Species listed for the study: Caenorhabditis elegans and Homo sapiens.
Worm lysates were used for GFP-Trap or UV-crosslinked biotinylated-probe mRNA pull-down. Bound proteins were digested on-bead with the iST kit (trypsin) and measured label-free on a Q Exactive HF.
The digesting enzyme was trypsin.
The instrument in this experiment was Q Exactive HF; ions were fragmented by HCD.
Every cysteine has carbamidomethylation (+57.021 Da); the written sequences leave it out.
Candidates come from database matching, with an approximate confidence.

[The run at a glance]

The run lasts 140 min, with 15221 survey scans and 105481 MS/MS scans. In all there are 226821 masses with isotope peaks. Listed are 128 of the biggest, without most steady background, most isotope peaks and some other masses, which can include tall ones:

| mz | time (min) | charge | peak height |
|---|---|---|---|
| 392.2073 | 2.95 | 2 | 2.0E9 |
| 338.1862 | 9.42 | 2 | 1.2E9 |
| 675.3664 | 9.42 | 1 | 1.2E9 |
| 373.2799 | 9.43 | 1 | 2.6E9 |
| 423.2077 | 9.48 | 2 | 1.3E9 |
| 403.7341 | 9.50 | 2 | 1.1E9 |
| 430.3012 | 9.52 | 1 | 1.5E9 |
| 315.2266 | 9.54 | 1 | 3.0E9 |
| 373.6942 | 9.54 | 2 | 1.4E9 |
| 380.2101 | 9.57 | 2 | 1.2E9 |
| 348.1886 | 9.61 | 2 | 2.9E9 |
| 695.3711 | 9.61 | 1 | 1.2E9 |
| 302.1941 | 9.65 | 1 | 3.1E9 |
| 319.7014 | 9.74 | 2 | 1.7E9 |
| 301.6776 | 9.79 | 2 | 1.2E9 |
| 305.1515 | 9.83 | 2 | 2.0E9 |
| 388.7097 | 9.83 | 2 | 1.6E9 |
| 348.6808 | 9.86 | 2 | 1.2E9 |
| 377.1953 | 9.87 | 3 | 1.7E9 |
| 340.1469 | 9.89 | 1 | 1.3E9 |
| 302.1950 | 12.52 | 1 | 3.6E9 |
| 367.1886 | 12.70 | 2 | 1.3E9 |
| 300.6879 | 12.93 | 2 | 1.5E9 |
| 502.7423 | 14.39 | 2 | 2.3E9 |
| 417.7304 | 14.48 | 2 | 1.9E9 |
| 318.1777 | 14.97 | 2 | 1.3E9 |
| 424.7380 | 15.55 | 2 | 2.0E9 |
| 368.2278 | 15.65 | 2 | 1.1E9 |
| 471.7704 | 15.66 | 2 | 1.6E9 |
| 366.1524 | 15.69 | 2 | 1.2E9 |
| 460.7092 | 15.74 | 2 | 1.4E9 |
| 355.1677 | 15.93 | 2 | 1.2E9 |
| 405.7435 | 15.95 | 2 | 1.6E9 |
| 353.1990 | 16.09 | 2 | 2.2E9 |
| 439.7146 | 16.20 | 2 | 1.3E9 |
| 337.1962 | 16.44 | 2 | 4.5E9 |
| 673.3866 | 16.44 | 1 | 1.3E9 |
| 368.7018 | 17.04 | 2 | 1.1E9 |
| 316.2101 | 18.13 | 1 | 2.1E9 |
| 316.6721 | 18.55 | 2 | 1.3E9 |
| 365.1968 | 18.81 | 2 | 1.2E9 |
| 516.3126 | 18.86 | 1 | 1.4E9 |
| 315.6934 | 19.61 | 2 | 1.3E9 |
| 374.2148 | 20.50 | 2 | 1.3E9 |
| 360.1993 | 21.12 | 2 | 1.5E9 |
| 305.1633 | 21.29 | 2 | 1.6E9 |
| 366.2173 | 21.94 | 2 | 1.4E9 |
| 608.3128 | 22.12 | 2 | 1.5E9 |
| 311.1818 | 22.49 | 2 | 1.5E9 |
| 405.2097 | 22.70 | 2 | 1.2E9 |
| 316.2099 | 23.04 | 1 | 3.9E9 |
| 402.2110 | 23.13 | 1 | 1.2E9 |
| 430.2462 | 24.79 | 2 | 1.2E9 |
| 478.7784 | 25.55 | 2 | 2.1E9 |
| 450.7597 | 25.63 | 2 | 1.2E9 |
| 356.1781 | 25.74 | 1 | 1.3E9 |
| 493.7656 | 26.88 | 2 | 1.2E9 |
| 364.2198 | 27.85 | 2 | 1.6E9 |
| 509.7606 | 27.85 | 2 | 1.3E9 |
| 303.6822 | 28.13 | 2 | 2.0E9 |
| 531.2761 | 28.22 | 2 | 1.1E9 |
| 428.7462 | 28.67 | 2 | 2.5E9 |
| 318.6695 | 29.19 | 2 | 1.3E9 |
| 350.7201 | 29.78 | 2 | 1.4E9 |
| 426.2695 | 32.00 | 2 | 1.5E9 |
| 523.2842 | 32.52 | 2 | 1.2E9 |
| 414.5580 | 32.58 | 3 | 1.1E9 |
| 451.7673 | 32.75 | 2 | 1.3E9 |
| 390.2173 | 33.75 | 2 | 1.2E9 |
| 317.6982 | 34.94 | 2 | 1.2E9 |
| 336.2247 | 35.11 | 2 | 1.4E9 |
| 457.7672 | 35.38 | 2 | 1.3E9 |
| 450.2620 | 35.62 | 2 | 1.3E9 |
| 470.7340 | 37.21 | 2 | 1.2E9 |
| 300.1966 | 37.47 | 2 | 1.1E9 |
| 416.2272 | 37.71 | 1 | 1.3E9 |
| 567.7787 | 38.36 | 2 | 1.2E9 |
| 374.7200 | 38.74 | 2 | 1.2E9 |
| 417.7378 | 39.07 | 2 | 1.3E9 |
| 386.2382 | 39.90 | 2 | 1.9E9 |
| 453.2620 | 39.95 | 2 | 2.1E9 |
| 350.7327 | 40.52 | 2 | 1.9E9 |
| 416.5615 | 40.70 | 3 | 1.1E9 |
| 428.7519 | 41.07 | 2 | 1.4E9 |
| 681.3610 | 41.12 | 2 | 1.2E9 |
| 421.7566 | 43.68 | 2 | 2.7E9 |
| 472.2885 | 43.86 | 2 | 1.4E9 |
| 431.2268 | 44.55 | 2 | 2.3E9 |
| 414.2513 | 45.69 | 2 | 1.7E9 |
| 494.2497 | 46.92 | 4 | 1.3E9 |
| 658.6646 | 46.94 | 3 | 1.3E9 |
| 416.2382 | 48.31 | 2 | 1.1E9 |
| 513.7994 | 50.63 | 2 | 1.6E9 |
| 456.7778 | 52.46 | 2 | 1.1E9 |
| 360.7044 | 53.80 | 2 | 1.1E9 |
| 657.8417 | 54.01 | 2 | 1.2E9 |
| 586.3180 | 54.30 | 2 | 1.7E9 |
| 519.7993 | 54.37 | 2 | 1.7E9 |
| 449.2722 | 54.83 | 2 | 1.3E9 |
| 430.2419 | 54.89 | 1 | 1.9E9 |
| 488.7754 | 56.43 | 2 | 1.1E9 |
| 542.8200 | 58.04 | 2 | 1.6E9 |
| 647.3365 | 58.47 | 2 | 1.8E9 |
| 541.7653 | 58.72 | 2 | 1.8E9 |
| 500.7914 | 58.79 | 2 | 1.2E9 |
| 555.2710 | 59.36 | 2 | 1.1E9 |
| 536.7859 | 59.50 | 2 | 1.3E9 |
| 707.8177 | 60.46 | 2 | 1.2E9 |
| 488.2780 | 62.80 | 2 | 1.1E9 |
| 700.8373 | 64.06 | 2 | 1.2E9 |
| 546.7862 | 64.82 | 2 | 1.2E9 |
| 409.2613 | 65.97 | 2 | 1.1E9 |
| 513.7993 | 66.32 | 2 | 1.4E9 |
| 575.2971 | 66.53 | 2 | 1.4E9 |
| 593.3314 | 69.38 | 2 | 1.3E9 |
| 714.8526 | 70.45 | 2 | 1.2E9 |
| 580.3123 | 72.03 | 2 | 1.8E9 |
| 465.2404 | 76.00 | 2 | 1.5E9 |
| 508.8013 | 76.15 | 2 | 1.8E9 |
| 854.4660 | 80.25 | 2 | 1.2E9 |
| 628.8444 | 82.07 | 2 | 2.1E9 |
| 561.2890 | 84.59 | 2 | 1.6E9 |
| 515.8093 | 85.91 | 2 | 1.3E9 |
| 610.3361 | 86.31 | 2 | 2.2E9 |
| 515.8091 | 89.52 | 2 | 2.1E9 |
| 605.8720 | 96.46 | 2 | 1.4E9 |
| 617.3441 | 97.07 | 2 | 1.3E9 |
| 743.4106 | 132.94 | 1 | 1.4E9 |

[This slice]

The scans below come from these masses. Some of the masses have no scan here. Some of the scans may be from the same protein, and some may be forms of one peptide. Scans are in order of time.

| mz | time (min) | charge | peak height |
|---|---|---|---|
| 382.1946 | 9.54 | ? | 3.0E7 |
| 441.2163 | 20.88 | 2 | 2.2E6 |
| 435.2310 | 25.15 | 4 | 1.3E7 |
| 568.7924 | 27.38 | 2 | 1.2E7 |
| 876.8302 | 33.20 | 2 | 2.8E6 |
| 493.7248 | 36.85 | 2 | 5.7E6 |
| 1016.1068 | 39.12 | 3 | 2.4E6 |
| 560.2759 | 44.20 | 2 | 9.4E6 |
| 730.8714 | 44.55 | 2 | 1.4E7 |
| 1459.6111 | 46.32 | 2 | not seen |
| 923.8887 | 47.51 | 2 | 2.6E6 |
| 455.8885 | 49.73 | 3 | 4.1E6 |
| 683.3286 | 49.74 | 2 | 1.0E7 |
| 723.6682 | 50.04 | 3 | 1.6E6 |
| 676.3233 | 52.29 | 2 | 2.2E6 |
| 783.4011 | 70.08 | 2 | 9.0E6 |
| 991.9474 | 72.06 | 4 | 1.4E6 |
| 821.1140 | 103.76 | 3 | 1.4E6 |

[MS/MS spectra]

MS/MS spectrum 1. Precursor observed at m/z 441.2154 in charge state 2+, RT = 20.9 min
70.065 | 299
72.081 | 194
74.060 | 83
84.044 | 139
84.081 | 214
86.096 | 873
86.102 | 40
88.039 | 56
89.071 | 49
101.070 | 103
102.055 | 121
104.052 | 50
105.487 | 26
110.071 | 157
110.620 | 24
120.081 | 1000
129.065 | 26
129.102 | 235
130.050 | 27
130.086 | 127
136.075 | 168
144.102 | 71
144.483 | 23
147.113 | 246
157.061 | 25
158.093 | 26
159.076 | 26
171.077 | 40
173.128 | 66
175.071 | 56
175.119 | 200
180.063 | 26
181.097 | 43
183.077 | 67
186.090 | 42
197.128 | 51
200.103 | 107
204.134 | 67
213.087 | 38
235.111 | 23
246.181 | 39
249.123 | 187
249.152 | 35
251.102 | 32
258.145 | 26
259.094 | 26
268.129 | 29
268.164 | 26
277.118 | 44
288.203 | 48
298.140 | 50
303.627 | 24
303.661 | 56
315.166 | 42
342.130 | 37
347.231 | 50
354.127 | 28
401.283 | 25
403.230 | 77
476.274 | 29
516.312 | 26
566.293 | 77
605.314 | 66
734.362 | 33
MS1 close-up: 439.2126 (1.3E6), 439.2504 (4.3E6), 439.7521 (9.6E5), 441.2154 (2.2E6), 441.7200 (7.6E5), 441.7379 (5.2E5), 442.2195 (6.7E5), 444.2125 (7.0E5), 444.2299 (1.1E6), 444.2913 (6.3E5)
Match: FEEETVK, probability 0.99
Source protein: Eukaryotic translation initiation factor 5B (EIF5B, O60841, Homo sapiens)
What each peak is: 72.08 -> imm(V), 74.06 -> imm(T), 84.04 -> imm(E-H2O), 84.08 -> imm(K-NH3), 102.06 -> imm(E), 120.08 -> imm(F), 129.10 -> y(1)-H2O, 130.09 -> y(1)-NH3, 147.11 -> y(1), 246.18 -> y(2), 249.12 -> a(2), 277.12 -> b(2), 347.23 -> y(3), 476.27 -> y(4), 605.31 -> y(5), 734.36 -> y(6)

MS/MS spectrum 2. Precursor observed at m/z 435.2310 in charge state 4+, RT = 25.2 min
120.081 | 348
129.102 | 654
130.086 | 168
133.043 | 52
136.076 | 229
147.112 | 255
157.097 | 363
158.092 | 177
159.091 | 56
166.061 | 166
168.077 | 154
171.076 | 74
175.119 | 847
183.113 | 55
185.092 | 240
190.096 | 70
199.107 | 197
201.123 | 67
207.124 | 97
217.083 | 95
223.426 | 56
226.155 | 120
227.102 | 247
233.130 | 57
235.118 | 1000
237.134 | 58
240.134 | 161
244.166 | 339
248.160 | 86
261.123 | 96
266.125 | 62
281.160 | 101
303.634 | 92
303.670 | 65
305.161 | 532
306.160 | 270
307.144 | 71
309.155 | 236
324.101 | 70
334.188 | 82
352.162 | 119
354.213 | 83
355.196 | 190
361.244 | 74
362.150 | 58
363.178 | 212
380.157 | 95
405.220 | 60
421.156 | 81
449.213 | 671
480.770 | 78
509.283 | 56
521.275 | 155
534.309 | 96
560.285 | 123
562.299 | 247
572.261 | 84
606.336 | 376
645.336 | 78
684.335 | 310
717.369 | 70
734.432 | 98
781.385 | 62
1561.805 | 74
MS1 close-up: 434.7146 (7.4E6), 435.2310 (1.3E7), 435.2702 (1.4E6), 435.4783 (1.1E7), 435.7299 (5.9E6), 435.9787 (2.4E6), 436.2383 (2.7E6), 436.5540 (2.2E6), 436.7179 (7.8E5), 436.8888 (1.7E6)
Match: PHVDITDPEKPHQPK, probability 0.90
Source protein: Isoform 2 of NADH dehydrogenase [ubiquinone] flavoprotein 3, mitochondrial (NDUFV3, P56181-2, Homo sapiens)
What each peak is: 129.10 -> y(1)-H2O, 130.09 -> y(1)-NH3, 147.11 -> y(1), 207.12 -> a(2), 226.16 -> y(2)-H2O, 235.12 -> b(2), 244.17 -> y(2), 303.67 -> y(5)++, 334.19 -> b(3), 352.16 -> internal-HVD, 354.21 -> y(3)-H2O, 355.20 -> y(3)-NH3, 363.18 -> internal-PHQ, 449.21 -> b(4), 480.77 -> y(8)++, 509.28 -> y(4), 562.30 -> b(5), 606.34 -> y(5), 717.37 -> internal-PEKPHQ, 734.43 -> y(6)

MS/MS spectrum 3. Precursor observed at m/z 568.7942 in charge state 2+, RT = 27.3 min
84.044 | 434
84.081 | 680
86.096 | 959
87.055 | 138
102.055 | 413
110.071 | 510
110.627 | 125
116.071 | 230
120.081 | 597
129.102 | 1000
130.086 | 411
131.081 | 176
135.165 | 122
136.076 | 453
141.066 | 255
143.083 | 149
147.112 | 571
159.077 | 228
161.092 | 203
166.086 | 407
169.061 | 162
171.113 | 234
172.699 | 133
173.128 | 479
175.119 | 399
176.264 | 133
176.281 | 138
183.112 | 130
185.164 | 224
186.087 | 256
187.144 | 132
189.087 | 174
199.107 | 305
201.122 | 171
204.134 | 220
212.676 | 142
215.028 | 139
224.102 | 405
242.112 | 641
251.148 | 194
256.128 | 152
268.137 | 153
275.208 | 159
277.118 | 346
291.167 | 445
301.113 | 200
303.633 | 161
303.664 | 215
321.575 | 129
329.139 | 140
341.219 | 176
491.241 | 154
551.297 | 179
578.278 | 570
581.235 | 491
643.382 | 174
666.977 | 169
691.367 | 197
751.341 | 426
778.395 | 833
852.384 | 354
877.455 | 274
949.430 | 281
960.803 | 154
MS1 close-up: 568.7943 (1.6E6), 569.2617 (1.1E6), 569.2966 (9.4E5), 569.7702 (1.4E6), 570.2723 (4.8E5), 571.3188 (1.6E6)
Match: ASTVSLSAESGK, probability 0.99
Source protein: Isoform 2 of NADH dehydrogenase [ubiquinone] flavoprotein 3, mitochondrial (NDUFV3, P56181-2, Homo sapiens) (or a close relative)
What each peak is: 84.04 -> imm(E-H2O), 84.08 -> imm(K-NH3), 86.10 -> imm(L/I), 102.06 -> imm(E), 129.10 -> y(1)-H2O, 130.09 -> y(1)-NH3, 131.08 -> a(2), 141.07 -> b(2)-H2O, 147.11 -> y(1), 159.08 -> b(2), 204.13 -> y(2), 242.11 -> b(3)-H2O, 291.17 -> y(3), 491.24 -> y(5), 578.28 -> y(6), 691.37 -> y(7), 778.40 -> y(8), 877.46 -> y(9)

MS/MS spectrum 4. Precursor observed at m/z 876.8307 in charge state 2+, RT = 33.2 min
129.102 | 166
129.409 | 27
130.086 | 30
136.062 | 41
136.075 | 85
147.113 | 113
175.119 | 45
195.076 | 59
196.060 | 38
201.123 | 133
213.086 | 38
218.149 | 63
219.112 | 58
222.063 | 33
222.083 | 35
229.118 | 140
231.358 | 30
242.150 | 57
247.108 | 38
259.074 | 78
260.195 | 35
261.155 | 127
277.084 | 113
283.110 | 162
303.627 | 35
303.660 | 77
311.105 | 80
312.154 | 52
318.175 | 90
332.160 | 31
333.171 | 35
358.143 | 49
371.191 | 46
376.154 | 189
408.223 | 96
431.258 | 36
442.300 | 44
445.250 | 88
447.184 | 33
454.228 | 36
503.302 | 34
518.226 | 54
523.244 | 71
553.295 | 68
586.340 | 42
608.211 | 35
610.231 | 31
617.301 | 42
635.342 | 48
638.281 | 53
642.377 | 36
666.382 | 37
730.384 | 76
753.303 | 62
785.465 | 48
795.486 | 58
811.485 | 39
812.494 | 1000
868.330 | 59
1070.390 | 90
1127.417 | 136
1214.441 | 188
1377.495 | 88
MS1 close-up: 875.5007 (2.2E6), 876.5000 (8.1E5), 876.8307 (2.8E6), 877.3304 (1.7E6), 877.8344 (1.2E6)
Match: VEM[+15.9949]YSGSDDDDDFNK, probability 0.99
Source protein: Eukaryotic translation initiation factor 5B (EIF5B, O60841, Homo sapiens)
What each peak is: 129.10 -> y(1)-H2O, 130.09 -> y(1)-NH3, 136.08 -> imm(Y), 147.11 -> y(1), 201.12 -> a(2), 229.12 -> b(2), 261.16 -> y(2), 312.15 -> b(3)-CH4SO, 358.14 -> b(3)-H2O, 376.15 -> b(3), 408.22 -> y(3), 638.28 -> y(5), 753.30 -> y(6), 868.33 -> y(7), 1070.39 -> y(9), 1127.42 -> y(10), 1214.44 -> y(11), 1377.50 -> y(12)

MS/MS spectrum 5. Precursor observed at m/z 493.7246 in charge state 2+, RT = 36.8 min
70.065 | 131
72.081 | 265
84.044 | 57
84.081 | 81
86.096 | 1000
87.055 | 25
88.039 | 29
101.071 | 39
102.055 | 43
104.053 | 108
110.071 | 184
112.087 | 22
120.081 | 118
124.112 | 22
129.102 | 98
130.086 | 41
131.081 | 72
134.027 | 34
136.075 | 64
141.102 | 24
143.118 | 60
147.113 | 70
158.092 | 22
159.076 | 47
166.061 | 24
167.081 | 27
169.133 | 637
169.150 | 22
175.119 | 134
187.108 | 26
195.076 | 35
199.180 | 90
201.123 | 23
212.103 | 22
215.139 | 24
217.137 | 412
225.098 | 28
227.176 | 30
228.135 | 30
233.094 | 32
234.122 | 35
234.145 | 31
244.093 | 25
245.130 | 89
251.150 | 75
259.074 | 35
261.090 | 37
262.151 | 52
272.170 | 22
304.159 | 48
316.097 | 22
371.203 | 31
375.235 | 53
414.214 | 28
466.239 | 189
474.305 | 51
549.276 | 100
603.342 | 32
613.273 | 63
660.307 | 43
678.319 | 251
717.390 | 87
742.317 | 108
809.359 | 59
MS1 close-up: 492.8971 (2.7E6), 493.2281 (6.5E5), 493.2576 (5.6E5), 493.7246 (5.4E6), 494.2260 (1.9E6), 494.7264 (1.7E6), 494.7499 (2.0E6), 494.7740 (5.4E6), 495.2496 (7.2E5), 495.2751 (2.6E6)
Match: LMEM[+15.9949]GFSR, probability 0.99
Source protein: E3 ubiquitin-protein ligase HERC2 (HERC2, O95714, Homo sapiens) (or a close relative)
What each peak is: 84.04 -> imm(E-H2O), 86.10 -> imm(L/I), 102.06 -> imm(E), 104.05 -> imm(M), 112.09 -> imm(R-NH3), 120.08 -> imm(F), 158.09 -> y(1)-NH3, 175.12 -> y(1), 217.14 -> a(2), 245.13 -> b(2), 262.15 -> y(2), 466.24 -> y(4), 549.28 -> y(5)-CH4SO, 613.27 -> y(5), 678.32 -> y(6)-CH4SO, 742.32 -> y(6), 809.36 -> y(7)-CH4SO

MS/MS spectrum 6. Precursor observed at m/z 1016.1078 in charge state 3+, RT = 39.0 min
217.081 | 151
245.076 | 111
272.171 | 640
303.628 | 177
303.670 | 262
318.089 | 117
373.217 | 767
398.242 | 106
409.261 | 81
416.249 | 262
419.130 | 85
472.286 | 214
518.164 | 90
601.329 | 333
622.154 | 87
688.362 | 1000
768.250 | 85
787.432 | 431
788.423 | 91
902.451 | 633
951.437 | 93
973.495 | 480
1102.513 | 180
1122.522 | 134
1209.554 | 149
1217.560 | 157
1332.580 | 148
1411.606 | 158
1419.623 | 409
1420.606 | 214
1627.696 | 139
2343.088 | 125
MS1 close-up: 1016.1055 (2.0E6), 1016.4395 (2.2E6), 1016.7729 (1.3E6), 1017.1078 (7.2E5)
Match: KVTSPSSSSSSSSSDSESDDEADVSEVTPR, probability 0.99
Source protein: Isoform 2 of NADH dehydrogenase [ubiquinone] flavoprotein 3, mitochondrial (NDUFV3, P56181-2, Homo sapiens)
What each peak is: 217.08 -> internal-SE, 245.08 -> internal-DE, 272.17 -> y(2), 373.22 -> y(3), 398.24 -> b(4)-H2O, 416.25 -> b(4), 472.29 -> y(4), 601.33 -> y(5), 688.36 -> y(6), 787.43 -> y(7), 902.45 -> y(8), 973.50 -> y(9), 1122.52 -> b(12), 1209.55 -> b(13), 1217.56 -> y(11), 1332.58 -> y(12), 1411.61 -> b(15), 1419.62 -> y(13), 1627.70 -> b(17)

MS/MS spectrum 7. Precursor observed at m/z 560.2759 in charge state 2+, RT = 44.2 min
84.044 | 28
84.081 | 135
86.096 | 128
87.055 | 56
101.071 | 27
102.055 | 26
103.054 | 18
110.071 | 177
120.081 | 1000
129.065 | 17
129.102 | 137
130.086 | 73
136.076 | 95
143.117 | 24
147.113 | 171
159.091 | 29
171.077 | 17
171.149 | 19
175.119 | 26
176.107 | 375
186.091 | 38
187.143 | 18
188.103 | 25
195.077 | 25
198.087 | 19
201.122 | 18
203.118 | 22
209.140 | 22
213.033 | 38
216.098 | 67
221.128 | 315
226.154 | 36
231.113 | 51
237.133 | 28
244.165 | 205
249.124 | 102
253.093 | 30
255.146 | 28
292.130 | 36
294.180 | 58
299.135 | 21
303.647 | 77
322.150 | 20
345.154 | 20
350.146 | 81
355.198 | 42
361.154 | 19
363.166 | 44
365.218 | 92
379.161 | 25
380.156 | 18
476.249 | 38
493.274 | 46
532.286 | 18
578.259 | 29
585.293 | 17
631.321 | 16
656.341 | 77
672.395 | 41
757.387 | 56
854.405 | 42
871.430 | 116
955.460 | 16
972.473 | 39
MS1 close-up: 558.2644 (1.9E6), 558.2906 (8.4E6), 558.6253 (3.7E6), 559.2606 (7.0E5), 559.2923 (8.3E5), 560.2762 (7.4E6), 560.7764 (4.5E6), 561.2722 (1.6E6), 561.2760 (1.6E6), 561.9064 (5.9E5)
Match: FTNTYQAFK, probability 0.99
Source protein: Mitochondrial nicotinamide adenine dinucleotide transporter SLC25A51 (SLC25A51, Q9H1U9, Homo sapiens) (or a close relative)
What each peak is: 84.04 -> imm(Q-NH3), 84.08 -> imm(K-NH3), 87.06 -> imm(N), 101.07 -> imm(Q), 120.08 -> imm(F), 129.10 -> y(1)-H2O, 130.09 -> y(1)-NH3, 136.08 -> imm(Y), 147.11 -> y(1), 188.10 -> internal-TN-CO, 198.09 -> internal-TN-H2O, 216.10 -> internal-TN, 221.13 -> a(2), 231.11 -> b(2)-H2O, 249.12 -> b(2), 292.13 -> internal-YQ, 294.18 -> y(2), 345.15 -> b(3)-H2O, 363.17 -> b(3), 365.22 -> y(3), 379.16 -> internal-NTY, 476.25 -> y(4)-NH3, 493.27 -> y(4), 656.34 -> y(5), 757.39 -> y(6), 854.41 -> y(7)-NH3, 871.43 -> y(7), 955.46 -> y(8)-NH3, 972.47 -> y(8)

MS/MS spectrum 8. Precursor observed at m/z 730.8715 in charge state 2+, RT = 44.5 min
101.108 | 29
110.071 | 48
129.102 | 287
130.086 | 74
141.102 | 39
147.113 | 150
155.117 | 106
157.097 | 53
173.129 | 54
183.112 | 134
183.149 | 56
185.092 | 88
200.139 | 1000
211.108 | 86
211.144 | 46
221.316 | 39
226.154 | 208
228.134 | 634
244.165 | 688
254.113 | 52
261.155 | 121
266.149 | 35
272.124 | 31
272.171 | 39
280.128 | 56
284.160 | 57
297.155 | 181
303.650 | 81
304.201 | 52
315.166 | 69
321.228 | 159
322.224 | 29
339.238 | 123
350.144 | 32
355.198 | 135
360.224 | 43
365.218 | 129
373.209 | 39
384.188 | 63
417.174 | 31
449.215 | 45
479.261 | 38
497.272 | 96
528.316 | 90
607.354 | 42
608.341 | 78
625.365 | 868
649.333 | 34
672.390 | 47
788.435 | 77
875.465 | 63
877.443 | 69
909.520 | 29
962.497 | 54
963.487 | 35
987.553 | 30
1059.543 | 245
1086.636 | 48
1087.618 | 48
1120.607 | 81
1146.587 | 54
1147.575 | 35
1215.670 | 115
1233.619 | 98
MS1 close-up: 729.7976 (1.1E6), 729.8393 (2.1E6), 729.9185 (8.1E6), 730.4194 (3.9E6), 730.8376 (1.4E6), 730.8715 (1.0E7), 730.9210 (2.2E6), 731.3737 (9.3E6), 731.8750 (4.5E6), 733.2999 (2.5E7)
Match: NLSSPSSYPPAVNK, probability 0.99
Source protein: Isoform 2 of NADH dehydrogenase [ubiquinone] flavoprotein 3, mitochondrial (NDUFV3, P56181-2, Homo sapiens)
What each peak is: 101.11 -> imm(K), 129.10 -> y(1)-H2O, 130.09 -> y(1)-NH3, 147.11 -> y(1), 157.10 -> internal-SP-CO, 185.09 -> internal-SP, 200.14 -> a(2), 211.11 -> b(2)-NH3, 228.13 -> b(2), 254.11 -> internal-SSP-H2O, 261.16 -> y(2), 266.15 -> internal-PPA, 272.12 -> internal-SSP, 297.16 -> b(3)-H2O, 315.17 -> b(3), 360.22 -> y(3), 365.22 -> internal-PPAV, 384.19 -> b(4)-H2O, 479.26 -> internal-PPAVN, 528.32 -> y(5), 608.34 -> y(6)-NH3, 625.37 -> y(6), 788.44 -> y(7), 875.47 -> y(8), 962.50 -> y(9), 1059.54 -> y(10), 1146.59 -> y(11), 1233.62 -> y(12)
Probably mixed in: KPLPDHVSIVEPK, charge 2, m/z 729.92; its peaks: 226.15 -> b(2), 244.17 -> y(2), 339.24 -> b(3), 373.21 -> y(3), 672.39 -> y(6), 1086.64 -> b(10), 1120.61 -> y(10), 1215.67 -> b(11)

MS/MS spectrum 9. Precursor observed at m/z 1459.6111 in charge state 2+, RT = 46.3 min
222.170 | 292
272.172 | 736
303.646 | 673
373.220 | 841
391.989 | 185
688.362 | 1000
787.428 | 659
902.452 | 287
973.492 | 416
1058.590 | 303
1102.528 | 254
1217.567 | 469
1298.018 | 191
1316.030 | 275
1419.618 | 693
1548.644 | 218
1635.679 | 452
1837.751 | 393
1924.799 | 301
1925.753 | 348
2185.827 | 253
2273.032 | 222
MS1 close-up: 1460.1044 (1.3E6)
Against scan 6, the neutral mass is about 128.09 Da lighter. The peaks in common include scan 6's y(2), y(3), y(6), y(7), y(8), y(9), y(11) and y(13).
Match: VTSPSSSSSSSSSDSESDDEADVSEVTPR, probability 0.99
Source protein: Isoform 2 of NADH dehydrogenase [ubiquinone] flavoprotein 3, mitochondrial (NDUFV3, P56181-2, Homo sapiens)
What each peak is: 272.17 -> y(2), 373.22 -> y(3), 688.36 -> y(6), 787.43 -> y(7), 902.45 -> y(8), 973.49 -> y(9), 1102.53 -> y(10), 1217.57 -> y(11), 1316.03 -> y(26)++, 1419.62 -> y(13), 1548.64 -> y(14), 1635.68 -> y(15), 1837.75 -> y(17), 1924.80 -> y(18)

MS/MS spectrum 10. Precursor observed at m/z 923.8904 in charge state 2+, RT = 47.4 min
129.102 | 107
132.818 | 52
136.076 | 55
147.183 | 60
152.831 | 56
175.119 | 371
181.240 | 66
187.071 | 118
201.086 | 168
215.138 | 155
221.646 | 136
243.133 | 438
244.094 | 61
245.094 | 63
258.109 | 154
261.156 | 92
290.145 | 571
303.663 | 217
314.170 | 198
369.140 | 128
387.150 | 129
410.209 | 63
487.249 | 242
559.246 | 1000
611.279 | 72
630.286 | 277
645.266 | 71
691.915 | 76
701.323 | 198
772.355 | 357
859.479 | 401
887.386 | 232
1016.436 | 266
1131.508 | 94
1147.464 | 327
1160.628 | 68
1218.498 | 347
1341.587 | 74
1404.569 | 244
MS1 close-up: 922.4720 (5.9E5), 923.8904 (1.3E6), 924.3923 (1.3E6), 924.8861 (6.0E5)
Match: LEAEGEAMEDAAAPGDDR, probability 0.99
Source protein: Isoform 2 of NADH dehydrogenase [ubiquinone] flavoprotein 3, mitochondrial (NDUFV3, P56181-2, Homo sapiens)
What each peak is: 175.12 -> y(1), 187.07 -> internal-EG, 201.09 -> internal-EA, 215.14 -> a(2), 243.13 -> b(2), 258.11 -> internal-AEG, 290.15 -> y(2), 314.17 -> b(3), 387.15 -> internal-EAEG, 559.25 -> y(5), 630.29 -> y(6), 701.32 -> y(7), 772.36 -> y(8), 887.39 -> y(9), 1016.44 -> y(10), 1147.46 -> y(11), 1218.50 -> y(12), 1404.57 -> y(14)

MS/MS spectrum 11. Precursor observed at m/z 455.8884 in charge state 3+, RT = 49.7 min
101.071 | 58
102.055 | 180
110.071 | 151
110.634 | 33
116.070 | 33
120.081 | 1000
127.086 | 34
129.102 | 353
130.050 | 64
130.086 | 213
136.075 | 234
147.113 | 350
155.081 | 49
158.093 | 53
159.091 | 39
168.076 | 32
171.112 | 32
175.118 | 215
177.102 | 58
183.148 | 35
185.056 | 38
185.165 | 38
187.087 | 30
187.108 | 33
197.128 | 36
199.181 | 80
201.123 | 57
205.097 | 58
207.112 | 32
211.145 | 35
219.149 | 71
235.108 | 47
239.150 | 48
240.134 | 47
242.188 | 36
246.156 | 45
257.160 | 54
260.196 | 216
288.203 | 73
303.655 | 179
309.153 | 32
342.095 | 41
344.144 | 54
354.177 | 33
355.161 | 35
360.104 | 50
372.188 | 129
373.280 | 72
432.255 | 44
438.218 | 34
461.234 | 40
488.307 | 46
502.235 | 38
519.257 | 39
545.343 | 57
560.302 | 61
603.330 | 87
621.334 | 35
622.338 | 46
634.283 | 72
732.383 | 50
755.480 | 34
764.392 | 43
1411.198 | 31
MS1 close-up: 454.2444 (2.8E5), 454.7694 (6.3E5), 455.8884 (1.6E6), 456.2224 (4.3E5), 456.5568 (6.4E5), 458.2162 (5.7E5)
Match: KQDFDEDDILK, probability 0.99
Source protein: Eukaryotic translation initiation factor 5B (EIF5B, O60841, Homo sapiens)
What each peak is: 101.07 -> imm(Q), 102.06 -> imm(E), 120.08 -> b(2)-H2O++, 129.10 -> y(1)-H2O, 130.09 -> y(1)-NH3, 147.11 -> y(1), 239.15 -> b(2)-H2O, 240.13 -> b(2)-NH3, 242.19 -> y(2)-H2O, 257.16 -> b(2), 260.20 -> y(2), 342.10 -> internal-DED-H2O, 344.14 -> internal-DDI, 354.18 -> b(3)-H2O, 355.16 -> b(3)-NH3, 360.10 -> internal-DED, 372.19 -> b(3), 373.28 -> y(3), 488.31 -> y(4), 502.24 -> b(4)-NH3, 519.26 -> b(4), 603.33 -> y(5), 634.28 -> b(5), 732.38 -> y(6)

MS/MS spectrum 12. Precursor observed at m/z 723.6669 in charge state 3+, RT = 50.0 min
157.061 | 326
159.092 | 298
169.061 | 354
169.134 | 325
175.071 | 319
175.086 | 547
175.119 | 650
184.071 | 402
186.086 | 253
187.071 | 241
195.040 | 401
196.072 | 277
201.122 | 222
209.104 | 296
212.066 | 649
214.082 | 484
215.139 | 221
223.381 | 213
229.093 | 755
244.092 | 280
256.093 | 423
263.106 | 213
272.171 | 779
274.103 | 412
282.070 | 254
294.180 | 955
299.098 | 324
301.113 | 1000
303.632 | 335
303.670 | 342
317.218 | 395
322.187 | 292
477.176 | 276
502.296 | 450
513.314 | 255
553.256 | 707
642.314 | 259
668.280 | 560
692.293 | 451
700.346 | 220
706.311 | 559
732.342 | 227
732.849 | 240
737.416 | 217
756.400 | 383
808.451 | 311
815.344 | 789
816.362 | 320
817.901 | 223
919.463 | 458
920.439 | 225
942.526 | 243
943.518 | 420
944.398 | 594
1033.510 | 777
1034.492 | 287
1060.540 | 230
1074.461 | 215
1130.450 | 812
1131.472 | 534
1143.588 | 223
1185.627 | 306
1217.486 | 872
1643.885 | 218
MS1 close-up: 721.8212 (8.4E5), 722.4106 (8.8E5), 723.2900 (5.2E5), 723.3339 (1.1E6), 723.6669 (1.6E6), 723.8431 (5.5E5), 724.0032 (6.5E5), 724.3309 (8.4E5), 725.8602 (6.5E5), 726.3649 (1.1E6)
Match: GSSSSEGLGAQM[+15.9949]DHAGTVSVFK picked at isotope +1, probability 0.55
Source protein: Uncharacterized protein C19orf47 (C19orf47, Q8N9M1, Homo sapiens), if the peptide is right
What each peak is: 214.08 -> b(3)-H2O, 294.18 -> y(2), 301.11 -> b(4)-H2O, 700.35 -> y(14)-CH4SO++, 732.34 -> y(14)++, 732.85 -> y(14)++ isotope, 737.42 -> y(7), 808.45 -> y(8), 815.34 -> b(10)-H2O, 944.40 -> b(11)-NH3, 1060.54 -> y(10)

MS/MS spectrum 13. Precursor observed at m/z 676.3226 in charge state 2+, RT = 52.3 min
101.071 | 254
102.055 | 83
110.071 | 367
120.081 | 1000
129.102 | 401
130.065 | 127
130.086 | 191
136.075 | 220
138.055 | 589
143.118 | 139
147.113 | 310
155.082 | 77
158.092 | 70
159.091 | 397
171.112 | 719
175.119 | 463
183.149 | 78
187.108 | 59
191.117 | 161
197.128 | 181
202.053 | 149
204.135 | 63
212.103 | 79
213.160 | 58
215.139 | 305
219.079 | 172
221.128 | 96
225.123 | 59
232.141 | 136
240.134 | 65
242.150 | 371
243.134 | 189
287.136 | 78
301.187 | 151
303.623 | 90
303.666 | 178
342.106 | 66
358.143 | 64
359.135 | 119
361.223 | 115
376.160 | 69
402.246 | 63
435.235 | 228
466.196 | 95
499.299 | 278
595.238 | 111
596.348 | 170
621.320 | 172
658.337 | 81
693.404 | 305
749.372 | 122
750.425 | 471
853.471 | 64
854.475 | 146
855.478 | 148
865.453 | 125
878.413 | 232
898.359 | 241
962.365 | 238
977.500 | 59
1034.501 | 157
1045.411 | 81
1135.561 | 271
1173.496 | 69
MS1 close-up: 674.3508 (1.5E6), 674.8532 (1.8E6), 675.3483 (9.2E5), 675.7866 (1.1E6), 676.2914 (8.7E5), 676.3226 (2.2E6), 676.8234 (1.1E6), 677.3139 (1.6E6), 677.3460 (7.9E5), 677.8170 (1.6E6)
Match: WGDQDGPPPGLGR, probability 0.99
Source protein: E3 ubiquitin-protein ligase HERC2 (HERC2, O95714, Homo sapiens)
What each peak is: 101.07 -> imm(Q), 158.09 -> y(1)-NH3, 159.09 -> imm(W), 175.12 -> y(1), 232.14 -> y(2), 359.14 -> b(3), 402.25 -> y(4), 499.30 -> y(5), 596.35 -> y(6), 693.40 -> y(7), 750.43 -> y(8), 865.45 -> y(9)
Probably mixed in: AM[+15.9949]TGVEQWPYR, charge 2, m/z 677.31; its peaks: 219.08 -> b(2), 435.24 -> y(3), 621.32 -> y(4), 749.37 -> y(5), 878.41 -> y(6), 1034.50 -> y(8), 1135.56 -> y(9)

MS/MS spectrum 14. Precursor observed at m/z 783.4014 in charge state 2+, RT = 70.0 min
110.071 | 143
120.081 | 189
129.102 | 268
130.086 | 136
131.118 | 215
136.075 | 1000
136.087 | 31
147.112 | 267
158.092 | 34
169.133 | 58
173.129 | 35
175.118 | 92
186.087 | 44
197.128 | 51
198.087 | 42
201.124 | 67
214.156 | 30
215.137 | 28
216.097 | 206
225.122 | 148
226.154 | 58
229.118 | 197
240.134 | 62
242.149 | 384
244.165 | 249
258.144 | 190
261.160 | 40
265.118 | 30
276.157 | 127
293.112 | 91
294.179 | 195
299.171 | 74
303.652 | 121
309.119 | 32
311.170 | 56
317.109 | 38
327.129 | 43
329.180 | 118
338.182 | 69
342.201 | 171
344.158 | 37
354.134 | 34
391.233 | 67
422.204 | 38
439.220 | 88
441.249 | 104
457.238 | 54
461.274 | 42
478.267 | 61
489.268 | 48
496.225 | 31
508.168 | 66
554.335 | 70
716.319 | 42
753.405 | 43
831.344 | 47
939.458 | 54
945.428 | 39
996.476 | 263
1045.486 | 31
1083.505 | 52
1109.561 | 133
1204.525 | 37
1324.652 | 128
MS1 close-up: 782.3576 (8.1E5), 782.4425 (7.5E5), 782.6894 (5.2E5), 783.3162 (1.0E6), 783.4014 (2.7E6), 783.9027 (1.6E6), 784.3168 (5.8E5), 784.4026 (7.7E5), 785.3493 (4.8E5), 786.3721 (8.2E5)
Match: IQSQIGGEFQSFPK, probability 0.50; alternatively LQSQIGGEFQSFPK, probability 0.50
Source protein: Mitochondrial nicotinamide adenine dinucleotide transporter SLC25A51 (SLC25A51, Q9H1U9, Homo sapiens) (or a close relative)
What each peak is under the best match: 120.08 -> imm(F), 129.10 -> y(1)-H2O, 130.09 -> y(1)-NH3, 147.11 -> y(1), 214.16 -> a(2), 225.12 -> b(2)-NH3, 226.15 -> y(2)-H2O, 242.15 -> b(2), 244.17 -> y(2), 299.17 -> internal-QIG, 311.17 -> b(3)-H2O, 329.18 -> b(3), 344.16 -> internal-QSQ, 391.23 -> y(3), 457.24 -> b(4), 478.27 -> y(4), 939.46 -> y(8), 996.48 -> y(9), 1109.56 -> y(10), 1324.65 -> y(12)

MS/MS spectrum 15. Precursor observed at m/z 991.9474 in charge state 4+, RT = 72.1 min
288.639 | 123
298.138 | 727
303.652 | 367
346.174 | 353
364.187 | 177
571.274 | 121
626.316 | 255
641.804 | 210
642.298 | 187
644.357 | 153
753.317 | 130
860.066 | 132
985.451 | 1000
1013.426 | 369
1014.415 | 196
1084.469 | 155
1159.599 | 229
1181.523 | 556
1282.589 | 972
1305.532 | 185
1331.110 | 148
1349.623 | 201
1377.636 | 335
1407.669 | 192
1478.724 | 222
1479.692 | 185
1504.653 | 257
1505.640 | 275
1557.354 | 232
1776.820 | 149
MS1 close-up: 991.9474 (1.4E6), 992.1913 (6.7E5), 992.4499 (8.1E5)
Match: LEAEGEAM[+15.9949]EDAAAPGDDRGGTQEPAPVPAEPFDNTTYK picked at isotope +2, probability 0.55
Source protein: Isoform 2 of NADH dehydrogenase [ubiquinone] flavoprotein 3, mitochondrial (NDUFV3, P56181-2, Homo sapiens), if the peptide is right
What each peak is: 298.14 -> internal-EPA, 626.32 -> y(5), 641.80 -> y(11)++, 985.45 -> y(8), 1282.59 -> y(11), 1478.72 -> y(13)

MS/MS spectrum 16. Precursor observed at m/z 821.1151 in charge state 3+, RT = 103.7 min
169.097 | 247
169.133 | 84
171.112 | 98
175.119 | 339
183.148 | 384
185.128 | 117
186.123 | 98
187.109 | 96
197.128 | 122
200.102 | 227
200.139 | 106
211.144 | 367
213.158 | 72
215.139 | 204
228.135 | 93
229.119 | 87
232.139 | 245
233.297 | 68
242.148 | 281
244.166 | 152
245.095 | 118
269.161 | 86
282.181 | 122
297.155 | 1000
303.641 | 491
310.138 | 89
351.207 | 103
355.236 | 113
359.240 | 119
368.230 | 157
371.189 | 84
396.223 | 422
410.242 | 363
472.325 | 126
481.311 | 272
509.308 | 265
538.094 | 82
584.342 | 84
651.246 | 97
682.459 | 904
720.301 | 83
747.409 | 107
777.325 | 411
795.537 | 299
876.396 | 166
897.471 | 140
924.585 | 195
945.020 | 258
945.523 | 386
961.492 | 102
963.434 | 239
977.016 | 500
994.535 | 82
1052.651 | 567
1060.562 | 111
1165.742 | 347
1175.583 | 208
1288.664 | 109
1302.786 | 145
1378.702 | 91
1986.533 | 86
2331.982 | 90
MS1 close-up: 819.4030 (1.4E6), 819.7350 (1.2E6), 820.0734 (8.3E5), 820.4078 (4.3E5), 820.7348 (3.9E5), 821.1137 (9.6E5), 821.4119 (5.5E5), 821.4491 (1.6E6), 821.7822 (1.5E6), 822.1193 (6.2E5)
Match: LPAQVPM[+15.9949]EYNHLQEIPIIALR, probability 0.99
Source protein: E3 ubiquitin-protein ligase HERC2 (HERC2, O95714, Homo sapiens)
What each peak is: 175.12 -> y(1), 183.15 -> a(2), 211.14 -> b(2), 282.18 -> b(3), 297.16 -> internal-PAQ, 359.24 -> y(3), 371.19 -> internal-LQE, 396.22 -> internal-PAQV, 410.24 -> b(4), 472.33 -> y(4), 481.31 -> a(5), 509.31 -> b(5), 651.25 -> internal-PM[+15.9949]EYN, 682.46 -> y(6), 795.54 -> y(7), 924.59 -> y(8), 945.02 -> y(16)-CH4SO++, 945.52 -> y(16)-CH4SO++ isotope, 977.02 -> y(16)++, 1052.65 -> y(9), 1165.74 -> y(10), 1302.79 -> y(11)

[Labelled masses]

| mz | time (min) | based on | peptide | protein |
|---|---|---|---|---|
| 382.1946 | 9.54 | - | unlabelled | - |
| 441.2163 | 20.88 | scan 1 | FEEETVK | EIF5B |
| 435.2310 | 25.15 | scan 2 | PHVDITDPEKPHQPK | NDUFV3 |
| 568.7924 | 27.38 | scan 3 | ASTVSLSAESGK | NDUFV3 (or a close relative) |
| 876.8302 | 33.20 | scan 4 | VEM[+15.9949]YSGSDDDDDFNK | EIF5B |
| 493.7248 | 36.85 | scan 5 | LMEM[+15.9949]GFSR | HERC2 (or a close relative) |
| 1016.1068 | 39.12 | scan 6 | KVTSPSSSSSSSSSDSESDDEADVSEVTPR | NDUFV3 |
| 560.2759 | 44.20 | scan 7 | FTNTYQAFK | SLC25A51 (or a close relative) |
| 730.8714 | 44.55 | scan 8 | NLSSPSSYPPAVNK | NDUFV3 |
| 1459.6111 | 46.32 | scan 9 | VTSPSSSSSSSSSDSESDDEADVSEVTPR | NDUFV3 |
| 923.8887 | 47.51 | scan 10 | LEAEGEAMEDAAAPGDDR | NDUFV3 |
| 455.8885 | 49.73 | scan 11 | KQDFDEDDILK | EIF5B |
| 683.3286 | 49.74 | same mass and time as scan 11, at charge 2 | KQDFDEDDILK | EIF5B |
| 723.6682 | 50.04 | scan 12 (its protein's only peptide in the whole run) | GSSSSEGLGAQM[+15.9949]DHAGTVSVFK picked at isotope +1 (uncertain) | C19orf47, if the peptide is right (rests on one peptide) |
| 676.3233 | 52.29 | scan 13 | WGDQDGPPPGLGR | HERC2 |
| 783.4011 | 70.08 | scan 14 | IQSQIGGEFQSFPK (I or L uncertain) | SLC25A51 (or a close relative) |
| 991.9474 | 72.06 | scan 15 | LEAEGEAM[+15.9949]EDAAAPGDDRGGTQEPAPVPAEPFDNTTYK picked at isotope +2 (uncertain) | NDUFV3, if the peptide is right |
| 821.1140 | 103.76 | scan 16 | LPAQVPM[+15.9949]EYNHLQEIPIIALR | HERC2 |

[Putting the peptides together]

- Scans 1, 4 and 11: 3 peptides of Eukaryotic translation initiation factor 5B (EIF5B, O60841, Homo sapiens). These scans cover residues 50-60, 131-145 and 276-282 of its 1220 residues.
- Scans 2, 3, 6, 8, 9 and 10: 6 peptides of Isoform 2 of NADH dehydrogenase [ubiquinone] flavoprotein 3, mitochondrial (NDUFV3, P56181-2, Homo sapiens). These scans cover residues 29-40, 79-92, 147-176, 214-228 and 400-417 of its 473 residues. 1 of the peptides could also come from a close relative. Scan 15 may belong here too.
- Scans 5, 13 and 16: 3 peptides of E3 ubiquitin-protein ligase HERC2 (HERC2, O95714, Homo sapiens). These scans cover residues 1881-1893, 2465-2472 and 4327-4347 of its 4834 residues. 1 of the peptides could also come from a close relative.
- Scans 7 and 14: 2 peptides of Mitochondrial nicotinamide adenine dinucleotide transporter SLC25A51 (SLC25A51, Q9H1U9, Homo sapiens). These scans cover residues 154-162 and 239-252 of its 297 residues. Each could also come from a close relative.